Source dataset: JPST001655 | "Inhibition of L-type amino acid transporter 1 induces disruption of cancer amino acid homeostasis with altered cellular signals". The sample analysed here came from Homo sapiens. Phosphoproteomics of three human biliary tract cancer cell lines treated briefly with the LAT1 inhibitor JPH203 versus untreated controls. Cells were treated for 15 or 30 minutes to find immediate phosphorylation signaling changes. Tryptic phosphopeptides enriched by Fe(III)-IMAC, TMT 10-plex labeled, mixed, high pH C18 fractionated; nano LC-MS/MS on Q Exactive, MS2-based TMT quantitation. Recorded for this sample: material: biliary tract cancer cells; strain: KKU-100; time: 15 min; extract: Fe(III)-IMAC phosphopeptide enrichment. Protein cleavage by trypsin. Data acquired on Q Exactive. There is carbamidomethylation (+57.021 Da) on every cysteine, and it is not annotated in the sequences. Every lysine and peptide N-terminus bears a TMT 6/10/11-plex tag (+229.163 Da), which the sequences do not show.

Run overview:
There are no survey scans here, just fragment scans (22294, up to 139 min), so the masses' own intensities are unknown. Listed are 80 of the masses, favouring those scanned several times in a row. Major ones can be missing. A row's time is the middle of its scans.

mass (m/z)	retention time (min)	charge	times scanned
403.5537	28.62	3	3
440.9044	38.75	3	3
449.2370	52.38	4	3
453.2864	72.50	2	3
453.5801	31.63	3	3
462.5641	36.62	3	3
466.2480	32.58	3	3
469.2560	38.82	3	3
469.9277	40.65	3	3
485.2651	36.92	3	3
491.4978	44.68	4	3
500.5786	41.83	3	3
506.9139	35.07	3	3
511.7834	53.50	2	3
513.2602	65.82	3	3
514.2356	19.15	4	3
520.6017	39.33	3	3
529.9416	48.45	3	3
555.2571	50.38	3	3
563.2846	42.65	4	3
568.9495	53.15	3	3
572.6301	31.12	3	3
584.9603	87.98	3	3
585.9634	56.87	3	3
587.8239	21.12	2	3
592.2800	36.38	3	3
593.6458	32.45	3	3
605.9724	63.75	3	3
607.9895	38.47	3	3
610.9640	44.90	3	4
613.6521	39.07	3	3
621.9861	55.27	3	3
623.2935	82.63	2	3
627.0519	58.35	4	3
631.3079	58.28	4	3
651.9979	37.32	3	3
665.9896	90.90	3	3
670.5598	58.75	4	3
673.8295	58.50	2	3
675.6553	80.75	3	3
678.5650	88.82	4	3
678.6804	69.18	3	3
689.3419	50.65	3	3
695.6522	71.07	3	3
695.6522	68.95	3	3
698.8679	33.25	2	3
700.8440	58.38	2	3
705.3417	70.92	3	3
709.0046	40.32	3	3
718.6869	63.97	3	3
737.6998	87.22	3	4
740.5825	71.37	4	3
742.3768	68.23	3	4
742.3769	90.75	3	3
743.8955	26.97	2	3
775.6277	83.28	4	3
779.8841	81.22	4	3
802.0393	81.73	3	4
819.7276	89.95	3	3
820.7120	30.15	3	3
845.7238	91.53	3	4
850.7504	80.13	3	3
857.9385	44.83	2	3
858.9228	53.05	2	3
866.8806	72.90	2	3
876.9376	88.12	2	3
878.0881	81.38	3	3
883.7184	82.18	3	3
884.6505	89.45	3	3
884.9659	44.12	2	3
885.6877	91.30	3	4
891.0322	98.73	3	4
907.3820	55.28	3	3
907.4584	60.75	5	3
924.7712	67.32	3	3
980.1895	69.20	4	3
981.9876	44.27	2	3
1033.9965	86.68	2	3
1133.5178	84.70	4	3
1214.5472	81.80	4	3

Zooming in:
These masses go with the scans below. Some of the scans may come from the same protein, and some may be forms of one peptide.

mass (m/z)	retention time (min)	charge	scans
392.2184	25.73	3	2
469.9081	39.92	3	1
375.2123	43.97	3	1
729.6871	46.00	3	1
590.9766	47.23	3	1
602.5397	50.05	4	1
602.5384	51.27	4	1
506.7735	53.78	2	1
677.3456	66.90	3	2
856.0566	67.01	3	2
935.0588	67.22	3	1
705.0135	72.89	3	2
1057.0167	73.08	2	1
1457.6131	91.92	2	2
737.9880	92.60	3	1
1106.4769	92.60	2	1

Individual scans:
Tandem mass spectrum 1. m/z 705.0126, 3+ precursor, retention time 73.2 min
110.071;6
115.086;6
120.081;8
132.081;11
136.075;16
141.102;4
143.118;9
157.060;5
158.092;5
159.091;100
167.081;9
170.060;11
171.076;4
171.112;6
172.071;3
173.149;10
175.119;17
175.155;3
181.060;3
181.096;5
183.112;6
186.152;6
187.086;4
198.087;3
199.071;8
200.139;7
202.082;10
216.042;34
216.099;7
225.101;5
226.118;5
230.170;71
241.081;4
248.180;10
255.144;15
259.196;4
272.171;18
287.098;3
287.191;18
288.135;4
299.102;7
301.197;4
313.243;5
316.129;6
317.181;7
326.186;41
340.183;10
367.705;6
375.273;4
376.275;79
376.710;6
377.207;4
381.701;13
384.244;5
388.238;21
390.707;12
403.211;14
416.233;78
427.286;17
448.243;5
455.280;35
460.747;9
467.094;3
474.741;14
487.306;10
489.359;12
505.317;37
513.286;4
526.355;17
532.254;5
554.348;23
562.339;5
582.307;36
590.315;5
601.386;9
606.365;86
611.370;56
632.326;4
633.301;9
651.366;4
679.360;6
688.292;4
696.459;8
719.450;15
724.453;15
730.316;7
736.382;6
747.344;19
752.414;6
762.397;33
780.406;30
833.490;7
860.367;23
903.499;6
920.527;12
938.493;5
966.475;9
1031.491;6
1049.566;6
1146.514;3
Top candidate: GEPS[Phospho]PTWESNITEK - 99%
From: Histone-lysine N-methyltransferase SETD5 (SETD5, Q9C0A6)
Assignments: y1 (376.275), y2 (505.317), y3 (606.365), y4 (719.450), y5 (833.490), y6 (920.527), y7 (1049.566), b1 (287.191), b2 (416.233), b3 (513.286), y2-18 (487.306), y6-17 (903.499), b4-98 (582.307), b5-98 (679.360), b6-98 (780.406), b6-18 (860.367), a1 (259.196), a2 (388.238), int(SN) (202.082), int(TW) (288.135), int(WE) (316.129), immonium W (159.091), intact tag (230.170)

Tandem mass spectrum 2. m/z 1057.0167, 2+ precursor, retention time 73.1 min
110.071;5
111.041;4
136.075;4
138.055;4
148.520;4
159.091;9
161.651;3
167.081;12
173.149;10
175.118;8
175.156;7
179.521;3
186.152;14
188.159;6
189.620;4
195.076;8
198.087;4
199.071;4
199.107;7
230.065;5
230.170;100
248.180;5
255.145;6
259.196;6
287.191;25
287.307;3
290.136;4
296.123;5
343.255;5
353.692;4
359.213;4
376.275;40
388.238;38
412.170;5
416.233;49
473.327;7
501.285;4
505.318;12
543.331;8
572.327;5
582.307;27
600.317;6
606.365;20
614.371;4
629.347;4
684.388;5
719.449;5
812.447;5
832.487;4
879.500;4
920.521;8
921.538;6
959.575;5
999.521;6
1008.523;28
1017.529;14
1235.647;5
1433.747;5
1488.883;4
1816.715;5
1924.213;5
Same neutral mass as scan 1, in a different charge state and at about the same time. Shared peaks include that scan's b1, b2, y1, y2, y3, y4 and y6.
Top candidate: GEPS[Phospho]PTWESNITEK - 80%; else GEPSPT[Phospho]WESNITEK - 15%
The site of the modification is ambiguous.
From: Histone-lysine N-methyltransferase SETD5 (SETD5, Q9C0A6)
Assignments, taking the likeliest candidate: y1 (376.275), y2 (505.318), y3 (606.365), y4 (719.449), y6 (920.521), y8 (1235.647), y10 (1433.747), b1 (287.191), b2 (416.233), b4-98 (582.307), a1 (259.196), a2 (388.238), immonium W (159.091), intact tag (230.170)

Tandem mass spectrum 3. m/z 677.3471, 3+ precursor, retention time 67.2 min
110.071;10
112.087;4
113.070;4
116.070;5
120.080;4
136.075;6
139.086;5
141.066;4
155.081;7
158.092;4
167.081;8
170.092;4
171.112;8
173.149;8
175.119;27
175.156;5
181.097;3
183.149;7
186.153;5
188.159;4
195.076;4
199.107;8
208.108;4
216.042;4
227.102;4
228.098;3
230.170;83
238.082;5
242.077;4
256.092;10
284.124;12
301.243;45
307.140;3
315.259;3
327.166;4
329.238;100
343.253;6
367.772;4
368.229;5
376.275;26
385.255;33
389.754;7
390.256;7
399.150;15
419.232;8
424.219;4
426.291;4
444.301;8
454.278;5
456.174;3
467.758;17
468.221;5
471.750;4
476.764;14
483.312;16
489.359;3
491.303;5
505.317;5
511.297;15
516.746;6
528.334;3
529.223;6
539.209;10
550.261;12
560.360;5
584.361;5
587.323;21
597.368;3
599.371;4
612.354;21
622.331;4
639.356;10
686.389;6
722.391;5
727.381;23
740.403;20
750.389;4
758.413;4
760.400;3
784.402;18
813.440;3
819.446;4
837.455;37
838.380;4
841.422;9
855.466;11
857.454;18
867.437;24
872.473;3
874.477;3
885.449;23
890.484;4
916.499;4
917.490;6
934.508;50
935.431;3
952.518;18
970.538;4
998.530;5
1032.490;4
Top candidate: VPGEDGTLPPTQGS[Phospho]PLR - 90%
From: Little elongation complex subunit 1 (ICE1, Q9Y2F5)
Assignments: y1 (175.119), y3 (385.255), y7 (838.380), y8 (935.431), y8^2+ (468.221), y9 (1032.490), y9^2+ (516.746), b1 (329.238), b2 (426.291), b3 (483.312), b4 (612.354), b5 (727.381), b6 (784.402), b7 (885.449), b8 (998.530), y1-17 (158.092), y3-17 (368.229), y4-98 (454.278), y5-98 (511.297), y6-98 (639.356), y7-98 (740.403), y8-98 (837.455), y8-98^2+ (419.232), y9-98 (934.508), y9-98^2+ (467.758), b7-18 (867.437), a1 (301.243), a4 (584.361), a7 (857.454), a8 (970.538), int(PG) (155.081), int(PT-28) (171.112), int(PT-18) (181.097), int(PT) (199.107), int(PGE) (284.124), int(PTQ) (327.166), int(PGED) (399.150), int(PPTQ) (424.219), int(PGEDG) (456.174), immonium R-17 (112.087), intact tag (230.170)

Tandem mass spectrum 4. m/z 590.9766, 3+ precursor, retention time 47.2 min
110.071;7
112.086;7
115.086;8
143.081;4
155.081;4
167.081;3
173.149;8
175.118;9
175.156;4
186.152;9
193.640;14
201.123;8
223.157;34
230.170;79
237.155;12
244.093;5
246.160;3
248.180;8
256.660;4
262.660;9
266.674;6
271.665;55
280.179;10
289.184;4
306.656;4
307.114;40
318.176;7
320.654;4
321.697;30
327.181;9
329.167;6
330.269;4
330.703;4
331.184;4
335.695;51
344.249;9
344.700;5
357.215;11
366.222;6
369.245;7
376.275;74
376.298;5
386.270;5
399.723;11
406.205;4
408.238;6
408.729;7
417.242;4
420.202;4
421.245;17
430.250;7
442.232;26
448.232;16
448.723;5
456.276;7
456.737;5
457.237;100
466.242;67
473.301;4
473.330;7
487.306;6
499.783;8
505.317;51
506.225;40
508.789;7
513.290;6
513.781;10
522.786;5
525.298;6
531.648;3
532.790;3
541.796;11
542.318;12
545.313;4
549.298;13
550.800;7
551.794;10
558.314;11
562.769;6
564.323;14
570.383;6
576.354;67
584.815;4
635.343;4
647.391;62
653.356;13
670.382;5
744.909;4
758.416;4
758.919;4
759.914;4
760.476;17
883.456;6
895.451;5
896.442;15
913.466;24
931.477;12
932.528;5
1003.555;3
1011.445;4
Top candidate: RSS[Phospho]QAGDIAAEK - 99%
From: Histone-lysine N-methyltransferase SETD5 (SETD5, Q9C0A6)
Assignments: y1 (376.275), y2 (505.317), y3 (576.354), y4 (647.391), y5 (760.476), y7 (932.528), y8 (1003.555), b1 (386.270), b1^2+ (193.640), b2 (473.301), b2^2+ (237.155), b3^2+ (320.654), b5^2+ (420.202), b7 (1011.445), b7^2+ (506.225), b8^2+ (562.769), y2-18 (487.306), b2-17 (456.276), b3-98 (542.318), b3-98^2+ (271.665), b4-98 (670.382), b4-98^2+ (335.695), b6-98^2+ (399.723), b7-98 (913.466), b7-98^2+ (457.237), b8-98^2+ (513.781), b9-98^2+ (549.298), b10-98^2+ (584.815), precursor-98^3+ (558.314), int(AA-28) (115.086), int(AA) (143.081), int(AGD) (244.093), immonium R-17 (112.086), intact tag (230.170)

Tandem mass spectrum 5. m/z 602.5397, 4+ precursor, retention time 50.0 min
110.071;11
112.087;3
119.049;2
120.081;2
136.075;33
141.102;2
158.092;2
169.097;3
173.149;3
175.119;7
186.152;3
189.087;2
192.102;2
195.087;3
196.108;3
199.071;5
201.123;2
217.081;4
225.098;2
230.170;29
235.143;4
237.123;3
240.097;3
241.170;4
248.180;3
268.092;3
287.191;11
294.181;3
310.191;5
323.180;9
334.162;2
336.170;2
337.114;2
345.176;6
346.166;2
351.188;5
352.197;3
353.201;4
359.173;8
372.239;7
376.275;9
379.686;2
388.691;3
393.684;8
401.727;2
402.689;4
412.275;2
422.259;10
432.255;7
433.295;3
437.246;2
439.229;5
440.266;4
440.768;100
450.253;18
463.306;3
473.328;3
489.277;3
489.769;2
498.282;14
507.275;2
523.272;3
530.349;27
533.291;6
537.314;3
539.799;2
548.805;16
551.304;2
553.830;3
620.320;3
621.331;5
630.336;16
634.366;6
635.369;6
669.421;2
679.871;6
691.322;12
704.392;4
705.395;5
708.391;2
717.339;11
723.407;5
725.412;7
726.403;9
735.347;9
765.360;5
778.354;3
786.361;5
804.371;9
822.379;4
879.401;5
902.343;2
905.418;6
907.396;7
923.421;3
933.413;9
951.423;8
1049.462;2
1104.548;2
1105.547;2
Top candidate: GYTS[Phospho]DSEVYTDHGRPGK - 70%; else GYT[Phospho]SDSEVYTDHGRPGK - 20%; else GYTSDS[Phospho]EVYTDHGRPGK - 10%
The site of the modification is ambiguous.
From: Golgi-specific brefeldin A-resistance guanine nucleotide exchange factor 1 (GBF1, Q92538)
Assignments, taking the likeliest candidate: y1 (376.275), y2 (433.295), y3 (530.349), y5^2+ (372.239), y6^2+ (440.768), y6^3+ (294.181), y7^2+ (498.282), y8^2+ (548.805), y9^2+ (630.336), y10^2+ (679.871), b1 (287.191), b2 (450.253), b3 (551.304), y4-17 (669.421), y6-17^2+ (432.255), y7-18^2+ (489.277), y7-17^2+ (489.769), y8-18^2+ (539.799), y9-18^2+ (621.331), b3-18 (533.291), b4-98 (620.320), b5-98 (735.347), b6-98 (822.379), b6-18 (902.343), b7-98 (951.423), a2 (422.259), int(SE-28) (189.087), int(HG) (195.087), int(SE-18) (199.071), int(SE) (217.081), int(HGR) (351.188), immonium H (110.071), immonium R-17 (112.087), immonium Y (136.075), intact tag (230.170)

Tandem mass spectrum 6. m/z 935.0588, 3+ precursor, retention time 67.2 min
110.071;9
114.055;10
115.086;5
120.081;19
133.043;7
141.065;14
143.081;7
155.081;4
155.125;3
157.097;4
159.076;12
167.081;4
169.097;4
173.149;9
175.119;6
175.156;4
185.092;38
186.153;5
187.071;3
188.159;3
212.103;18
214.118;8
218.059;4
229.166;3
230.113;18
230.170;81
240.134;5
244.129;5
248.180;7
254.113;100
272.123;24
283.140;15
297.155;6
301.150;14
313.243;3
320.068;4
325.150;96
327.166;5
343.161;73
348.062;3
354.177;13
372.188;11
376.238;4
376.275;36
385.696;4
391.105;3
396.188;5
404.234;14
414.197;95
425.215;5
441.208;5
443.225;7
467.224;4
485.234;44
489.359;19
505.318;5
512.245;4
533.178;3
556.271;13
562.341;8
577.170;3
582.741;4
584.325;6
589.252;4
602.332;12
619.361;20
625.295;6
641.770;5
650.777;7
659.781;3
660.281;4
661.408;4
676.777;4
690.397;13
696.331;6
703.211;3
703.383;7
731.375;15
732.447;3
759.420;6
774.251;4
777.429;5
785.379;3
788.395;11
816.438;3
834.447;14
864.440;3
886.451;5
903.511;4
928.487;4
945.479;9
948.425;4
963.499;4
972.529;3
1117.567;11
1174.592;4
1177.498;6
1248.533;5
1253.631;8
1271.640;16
Top candidate: no confident match

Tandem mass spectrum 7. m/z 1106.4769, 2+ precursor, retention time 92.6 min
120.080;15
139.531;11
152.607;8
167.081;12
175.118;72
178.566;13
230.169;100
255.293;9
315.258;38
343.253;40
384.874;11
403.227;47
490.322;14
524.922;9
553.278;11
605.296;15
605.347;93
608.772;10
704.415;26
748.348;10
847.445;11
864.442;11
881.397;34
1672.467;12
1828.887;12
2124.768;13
Top candidate: LFDVCGS[Phospho]QDFESDLDR - 99%
From: DNA repair protein RAD50 (RAD50, Q92878)
Assignments: y1 (175.118), y3 (403.227), y7 (881.397), b1 (343.253), b2 (490.322), b3 (605.347), b4 (704.415), b5 (864.442), a1 (315.258), immonium F (120.080), intact tag (230.169)

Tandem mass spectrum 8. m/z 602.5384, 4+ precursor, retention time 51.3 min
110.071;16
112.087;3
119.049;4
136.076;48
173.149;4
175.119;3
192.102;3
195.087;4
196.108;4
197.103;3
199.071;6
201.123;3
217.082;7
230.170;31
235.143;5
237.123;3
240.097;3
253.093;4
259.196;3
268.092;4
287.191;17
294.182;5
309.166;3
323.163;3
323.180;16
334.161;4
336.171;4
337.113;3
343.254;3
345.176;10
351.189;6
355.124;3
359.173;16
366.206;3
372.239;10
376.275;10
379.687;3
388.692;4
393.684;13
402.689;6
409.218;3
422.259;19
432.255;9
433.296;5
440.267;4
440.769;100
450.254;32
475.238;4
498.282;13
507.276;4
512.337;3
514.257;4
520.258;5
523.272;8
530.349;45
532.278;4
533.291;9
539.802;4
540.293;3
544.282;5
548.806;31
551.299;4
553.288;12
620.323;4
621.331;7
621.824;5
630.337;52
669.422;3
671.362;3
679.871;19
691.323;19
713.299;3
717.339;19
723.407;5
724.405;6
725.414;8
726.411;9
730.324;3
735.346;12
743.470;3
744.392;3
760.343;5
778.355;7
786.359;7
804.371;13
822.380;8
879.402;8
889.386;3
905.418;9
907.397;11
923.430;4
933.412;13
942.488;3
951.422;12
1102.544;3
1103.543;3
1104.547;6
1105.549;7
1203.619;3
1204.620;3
Top candidate: GYTS[Phospho]DSEVYTDHGRPGK - 70%; else GYTSDS[Phospho]EVYTDHGRPGK - 15%; else GYT[Phospho]SDSEVYTDHGRPGK - 10%
The site of the modification is ambiguous.
From: Golgi-specific brefeldin A-resistance guanine nucleotide exchange factor 1 (GBF1, Q92538)
Assignments, taking the likeliest candidate: y1 (376.275), y2 (433.296), y3 (530.349), y5 (743.470), y5^2+ (372.239), y6^2+ (440.769), y6^3+ (294.182), y7^2+ (498.282), y8^2+ (548.806), y8^3+ (366.206), y9^2+ (630.337), y10^2+ (679.871), y11^2+ (744.392), b1 (287.191), b2 (450.254), b3 (551.299), y3-18 (512.337), y4-17 (669.422), y6-17^2+ (432.255), y8-18^2+ (539.802), y8-17^2+ (540.293), y9-18^2+ (621.331), y9-17^2+ (621.824), y10-17^2+ (671.362), b3-18 (533.291), b4-98 (620.323), b5-98 (735.346), b6-98 (822.380), b7-98 (951.422), a1 (259.196), a2 (422.259), int(HG) (195.087), int(SE-18) (199.071), int(SE) (217.082), int(DH) (253.093), int(HGR) (351.189), immonium H (110.071), immonium R-17 (112.087), immonium Y (136.076), intact tag (230.170)

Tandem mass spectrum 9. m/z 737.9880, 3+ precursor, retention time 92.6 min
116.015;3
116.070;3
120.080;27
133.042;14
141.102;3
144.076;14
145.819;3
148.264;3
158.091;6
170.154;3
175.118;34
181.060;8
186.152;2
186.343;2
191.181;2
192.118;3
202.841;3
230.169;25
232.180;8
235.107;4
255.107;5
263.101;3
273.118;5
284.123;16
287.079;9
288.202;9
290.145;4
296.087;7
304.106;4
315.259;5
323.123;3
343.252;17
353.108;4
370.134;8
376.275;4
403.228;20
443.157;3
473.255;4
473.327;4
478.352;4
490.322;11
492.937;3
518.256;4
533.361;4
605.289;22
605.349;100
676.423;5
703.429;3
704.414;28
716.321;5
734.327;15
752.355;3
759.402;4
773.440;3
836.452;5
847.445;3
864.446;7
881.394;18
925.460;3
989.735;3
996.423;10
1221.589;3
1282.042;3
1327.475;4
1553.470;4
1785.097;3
The same neutral mass as scan 7, at another charge and at about the same time. Recurring here: that scan's b1, b2, b3, b4, b5, y1, y3 and y7.
Top candidate: LFDVCGS[Phospho]QDFESDLDR - 99%
From: DNA repair protein RAD50 (RAD50, Q92878)
Assignments: y1 (175.118), y2 (290.145), y3 (403.228), y4 (518.256), y5 (605.289), y6 (734.327), y7 (881.394), y8 (996.423), b1 (343.252), b2 (490.322), b3 (605.349), b4 (704.414), b5 (864.446), y1-17 (158.091), y2-17 (273.118), y6-18 (716.321), a1 (315.259), a4 (676.423), a5 (836.452), int(FD-28) (235.107), int(FD) (263.101), immonium F (120.080), immonium C(cam) (133.042), intact tag (230.169)

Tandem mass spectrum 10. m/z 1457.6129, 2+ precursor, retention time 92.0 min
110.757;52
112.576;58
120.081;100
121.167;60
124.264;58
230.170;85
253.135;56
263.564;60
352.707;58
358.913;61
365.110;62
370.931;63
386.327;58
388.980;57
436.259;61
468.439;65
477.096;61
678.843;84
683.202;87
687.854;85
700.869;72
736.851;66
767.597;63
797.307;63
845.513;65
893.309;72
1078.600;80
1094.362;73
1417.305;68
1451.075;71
Top candidate: no reliable match

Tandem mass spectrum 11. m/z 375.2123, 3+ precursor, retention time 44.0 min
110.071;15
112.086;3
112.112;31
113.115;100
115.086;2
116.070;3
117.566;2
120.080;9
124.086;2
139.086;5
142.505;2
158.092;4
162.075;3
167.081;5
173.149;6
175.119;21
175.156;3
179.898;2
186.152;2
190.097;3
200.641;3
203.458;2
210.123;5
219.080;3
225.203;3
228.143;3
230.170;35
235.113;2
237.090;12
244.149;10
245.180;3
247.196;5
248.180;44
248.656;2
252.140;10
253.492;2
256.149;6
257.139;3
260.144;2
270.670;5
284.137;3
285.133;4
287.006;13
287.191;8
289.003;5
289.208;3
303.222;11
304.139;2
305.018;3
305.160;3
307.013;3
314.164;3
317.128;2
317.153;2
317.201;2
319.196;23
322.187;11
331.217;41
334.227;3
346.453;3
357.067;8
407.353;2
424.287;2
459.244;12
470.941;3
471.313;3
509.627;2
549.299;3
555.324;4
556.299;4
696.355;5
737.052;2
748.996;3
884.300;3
Top candidate: none found

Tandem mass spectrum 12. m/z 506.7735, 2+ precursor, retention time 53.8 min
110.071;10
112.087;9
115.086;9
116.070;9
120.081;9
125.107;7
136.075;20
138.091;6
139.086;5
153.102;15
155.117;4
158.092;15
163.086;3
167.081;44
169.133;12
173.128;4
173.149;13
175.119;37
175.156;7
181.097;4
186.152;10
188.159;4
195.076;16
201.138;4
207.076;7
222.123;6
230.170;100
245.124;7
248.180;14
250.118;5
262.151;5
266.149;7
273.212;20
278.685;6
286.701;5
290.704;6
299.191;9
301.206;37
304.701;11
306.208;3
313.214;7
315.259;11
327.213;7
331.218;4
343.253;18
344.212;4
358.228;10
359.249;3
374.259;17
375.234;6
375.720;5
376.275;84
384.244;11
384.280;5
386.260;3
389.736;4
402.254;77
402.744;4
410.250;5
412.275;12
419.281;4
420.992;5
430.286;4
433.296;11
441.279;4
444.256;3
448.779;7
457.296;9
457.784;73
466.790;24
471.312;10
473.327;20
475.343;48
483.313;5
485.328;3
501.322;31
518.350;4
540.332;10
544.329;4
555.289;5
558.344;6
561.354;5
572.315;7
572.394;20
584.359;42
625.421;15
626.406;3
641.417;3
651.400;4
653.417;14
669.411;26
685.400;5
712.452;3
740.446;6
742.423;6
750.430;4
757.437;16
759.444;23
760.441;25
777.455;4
Top candidate: T[Phospho]VAGLSR - 45%; else TVAGLS[Phospho]R - 10%
The site of the modification is ambiguous.
From: Zinc finger protein 628 (ZNF628, Q5EBL2), if the peptide is right
Assignments, taking the likeliest candidate: y1 (175.119), y2 (262.151), y3 (375.234), y1-17 (158.092), y2-17 (245.124), y6-18 (584.359), b2-98 (412.275), b3-98 (483.313), b4-98 (540.332), b5-98 (653.417), b6-98 (740.446), precursor-98^2+ (457.784), immonium R-17 (112.087), intact tag (230.170)

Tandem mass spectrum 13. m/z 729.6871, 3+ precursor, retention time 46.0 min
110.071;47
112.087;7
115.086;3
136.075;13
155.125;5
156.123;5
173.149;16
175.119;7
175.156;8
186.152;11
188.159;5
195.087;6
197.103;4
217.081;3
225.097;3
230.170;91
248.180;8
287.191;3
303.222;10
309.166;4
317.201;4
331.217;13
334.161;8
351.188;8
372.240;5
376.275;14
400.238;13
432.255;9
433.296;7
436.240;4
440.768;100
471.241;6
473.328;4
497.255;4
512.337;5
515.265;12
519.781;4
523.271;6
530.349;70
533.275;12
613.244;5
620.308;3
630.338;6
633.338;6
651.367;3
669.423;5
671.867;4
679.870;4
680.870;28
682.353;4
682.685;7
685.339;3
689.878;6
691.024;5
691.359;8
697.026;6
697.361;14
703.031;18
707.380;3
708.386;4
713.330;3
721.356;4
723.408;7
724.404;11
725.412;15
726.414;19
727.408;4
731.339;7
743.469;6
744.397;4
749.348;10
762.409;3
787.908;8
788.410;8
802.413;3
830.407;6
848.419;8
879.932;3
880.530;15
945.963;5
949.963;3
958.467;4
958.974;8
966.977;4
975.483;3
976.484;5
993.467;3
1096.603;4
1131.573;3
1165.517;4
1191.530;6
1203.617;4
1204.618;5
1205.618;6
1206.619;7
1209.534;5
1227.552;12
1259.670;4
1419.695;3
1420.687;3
Top candidate: TS[Phospho]DSEVYTDHGRPGK - 95%
From: Golgi-specific brefeldin A-resistance guanine nucleotide exchange factor 1 (GBF1, Q92538)
Assignments: y1 (376.275), y2 (433.296), y3 (530.349), y5 (743.469), y5^2+ (372.240), y6 (880.530), y6^2+ (440.768), y8 (1096.603), y9 (1259.670), y9^2+ (630.338), y10^2+ (679.870), y11^2+ (744.397), y12^2+ (787.908), b1 (331.217), b3 (613.244), y3-18 (512.337), y4-17 (669.423), y6-17^2+ (432.255), y14-98^2+ (879.932), b2-98 (400.238), b3-98 (515.265), b5-98 (731.339), b6-98 (830.407), b7-98 (993.467), b9-98 (1209.534), a1 (303.222), precursor-98^3+ (697.026), int(HG) (195.087), int(SE) (217.081), int(HGR) (351.188), immonium H (110.071), immonium R-17 (112.087), immonium Y (136.075), intact tag (230.170), precursor-98^3+ M+1 (697.361), y12^2+ M+1 (788.410)

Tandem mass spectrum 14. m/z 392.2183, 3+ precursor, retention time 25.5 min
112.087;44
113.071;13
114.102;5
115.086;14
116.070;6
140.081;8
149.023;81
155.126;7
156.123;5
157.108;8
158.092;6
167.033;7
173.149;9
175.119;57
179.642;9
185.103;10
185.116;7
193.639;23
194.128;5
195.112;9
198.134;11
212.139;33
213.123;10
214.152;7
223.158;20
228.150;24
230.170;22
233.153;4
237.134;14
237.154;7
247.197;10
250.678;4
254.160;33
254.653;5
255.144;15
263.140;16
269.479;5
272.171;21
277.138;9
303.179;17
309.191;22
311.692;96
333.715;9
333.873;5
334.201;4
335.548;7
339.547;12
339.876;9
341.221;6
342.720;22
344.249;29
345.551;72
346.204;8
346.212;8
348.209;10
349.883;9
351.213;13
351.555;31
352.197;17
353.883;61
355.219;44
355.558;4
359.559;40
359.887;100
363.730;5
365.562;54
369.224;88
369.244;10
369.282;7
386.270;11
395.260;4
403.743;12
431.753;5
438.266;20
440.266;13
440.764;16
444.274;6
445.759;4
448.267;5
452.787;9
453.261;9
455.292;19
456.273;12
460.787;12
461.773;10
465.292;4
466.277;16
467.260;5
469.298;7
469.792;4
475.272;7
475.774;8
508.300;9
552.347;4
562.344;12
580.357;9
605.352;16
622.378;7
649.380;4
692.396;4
Top candidate: RS[Phospho]PRPPR - 99%
From: Golgi-specific brefeldin A-resistance guanine nucleotide exchange factor 1 (GBF1, Q92538)
Assignments: y1 (175.119), y2 (272.171), y3 (369.224), y3^2+ (185.116), y5 (622.378), y5^2+ (311.692), b1 (386.270), b1^2+ (193.639), b2^2+ (277.138), y1-18 (157.108), y1-17 (158.092), y2-18 (254.160), y2-17 (255.144), y3-18 (351.213), y3-17 (352.197), y4-17 (508.300), y4-17^2+ (254.653), y5-17 (605.352), y5-17^2+ (303.179), y6-98^2+ (346.204), b2-98 (455.292), b2-98^2+ (228.150), b3-98 (552.347), precursor-98^3+ (359.559), int(PRPP) (448.267), immonium R-17 (112.087), intact tag (230.170)

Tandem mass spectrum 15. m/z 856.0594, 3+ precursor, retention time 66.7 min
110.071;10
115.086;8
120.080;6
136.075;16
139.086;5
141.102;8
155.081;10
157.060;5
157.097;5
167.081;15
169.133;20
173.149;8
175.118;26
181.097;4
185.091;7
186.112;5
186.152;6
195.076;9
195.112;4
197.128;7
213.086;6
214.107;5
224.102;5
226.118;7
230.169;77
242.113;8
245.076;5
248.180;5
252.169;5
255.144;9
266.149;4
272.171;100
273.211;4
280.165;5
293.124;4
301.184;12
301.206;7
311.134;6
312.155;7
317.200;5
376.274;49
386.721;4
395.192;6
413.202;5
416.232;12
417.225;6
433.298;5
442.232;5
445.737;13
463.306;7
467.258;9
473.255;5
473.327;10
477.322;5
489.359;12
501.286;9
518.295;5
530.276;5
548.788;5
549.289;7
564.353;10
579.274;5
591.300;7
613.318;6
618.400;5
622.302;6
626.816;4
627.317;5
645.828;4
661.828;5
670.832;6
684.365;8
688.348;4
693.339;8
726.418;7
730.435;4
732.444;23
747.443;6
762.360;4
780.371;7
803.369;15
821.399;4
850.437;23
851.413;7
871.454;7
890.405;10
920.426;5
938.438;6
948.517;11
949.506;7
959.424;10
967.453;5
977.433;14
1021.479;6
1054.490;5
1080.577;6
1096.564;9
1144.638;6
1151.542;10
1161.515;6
Top candidate: no confident match

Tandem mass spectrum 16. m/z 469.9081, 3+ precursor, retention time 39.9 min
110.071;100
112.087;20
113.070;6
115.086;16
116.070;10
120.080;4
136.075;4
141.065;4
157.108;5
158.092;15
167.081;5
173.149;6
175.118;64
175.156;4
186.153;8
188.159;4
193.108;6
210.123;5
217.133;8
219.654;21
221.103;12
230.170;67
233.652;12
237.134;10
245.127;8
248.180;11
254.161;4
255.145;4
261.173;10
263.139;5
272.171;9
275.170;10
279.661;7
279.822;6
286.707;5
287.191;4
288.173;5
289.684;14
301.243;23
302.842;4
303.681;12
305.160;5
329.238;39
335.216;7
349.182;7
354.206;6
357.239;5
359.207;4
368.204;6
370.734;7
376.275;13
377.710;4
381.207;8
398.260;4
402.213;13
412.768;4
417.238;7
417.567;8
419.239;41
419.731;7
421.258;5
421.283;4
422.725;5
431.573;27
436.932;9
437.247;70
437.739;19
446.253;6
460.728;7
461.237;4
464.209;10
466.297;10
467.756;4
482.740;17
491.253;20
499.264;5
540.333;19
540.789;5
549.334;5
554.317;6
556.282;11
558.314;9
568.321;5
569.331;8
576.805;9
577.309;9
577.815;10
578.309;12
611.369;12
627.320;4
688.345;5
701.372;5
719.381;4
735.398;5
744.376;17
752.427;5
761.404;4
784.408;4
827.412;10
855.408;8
Top candidate: VHT[Phospho]GERPFR - 99%
From: Zinc finger protein 628 (ZNF628, Q5EBL2)
Assignments: y1 (175.118), y3 (419.239), y3^2+ (210.123), y4^2+ (288.173), y6 (761.404), y6^2+ (381.207), b1 (329.238), b2 (466.297), b2^2+ (233.652), y1-18 (157.108), y1-17 (158.092), y2-17 (305.160), y3-17 (402.213), y4-17 (558.314), y4-17^2+ (279.661), y6-17 (744.376), y7-98^2+ (422.725), y8-98^2+ (491.253), b3-98 (549.334), b3-98^2+ (275.170), b4-98^2+ (303.681), b5-98 (735.398), b5-98^2+ (368.204), b6-98^2+ (446.253), a1 (301.243), precursor-98^3+ (437.247), int(PF-28) (217.133), int(PF) (245.127), int(RP) (254.161), immonium H (110.071), immonium R-17 (112.087), immonium F (120.080), intact tag (230.170)

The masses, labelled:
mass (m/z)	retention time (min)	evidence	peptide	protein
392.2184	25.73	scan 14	RS[Phospho]PRPPR	GBF1
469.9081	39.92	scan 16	VHT[Phospho]GERPFR	ZNF628
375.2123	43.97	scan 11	unknown	-
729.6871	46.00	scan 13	TS[Phospho]DSEVYTDHGRPGK	GBF1
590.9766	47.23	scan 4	RSS[Phospho]QAGDIAAEK	SETD5
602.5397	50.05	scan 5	GYTS[Phospho]DSEVYTDHGRPGK (site uncertain)	GBF1
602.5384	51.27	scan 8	GYTS[Phospho]DSEVYTDHGRPGK (site uncertain)	GBF1
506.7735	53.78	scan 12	T[Phospho]VAGLSR (only a guess)	ZNF628, if the peptide is right
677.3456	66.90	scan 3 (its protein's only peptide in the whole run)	VPGEDGTLPPTQGS[Phospho]PLR	ICE1 (rests on one peptide)
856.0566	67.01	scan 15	unknown	-
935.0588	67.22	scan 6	unknown	-
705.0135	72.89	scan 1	GEPS[Phospho]PTWESNITEK	SETD5
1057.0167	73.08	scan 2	GEPS[Phospho]PTWESNITEK (site uncertain)	SETD5
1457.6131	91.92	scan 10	unknown	-
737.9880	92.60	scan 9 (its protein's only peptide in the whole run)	LFDVCGS[Phospho]QDFESDLDR	RAD50 (rests on one peptide)
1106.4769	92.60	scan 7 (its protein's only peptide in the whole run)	LFDVCGS[Phospho]QDFESDLDR	RAD50 (rests on one peptide)

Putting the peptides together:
- Scans 1, 2 and 4: 2 peptides of Histone-lysine N-methyltransferase SETD5 (SETD5, Q9C0A6). These scans cover residues 589-600 and 1195-1208 of its 1442 residues.
- Scans 5, 8, 13 and 14: 3 peptides of Golgi-specific brefeldin A-resistance guanine nucleotide exchange factor 1 (GBF1, Q92538). These scans cover residues 232-238 and 1316-1332 of its 1860 residues.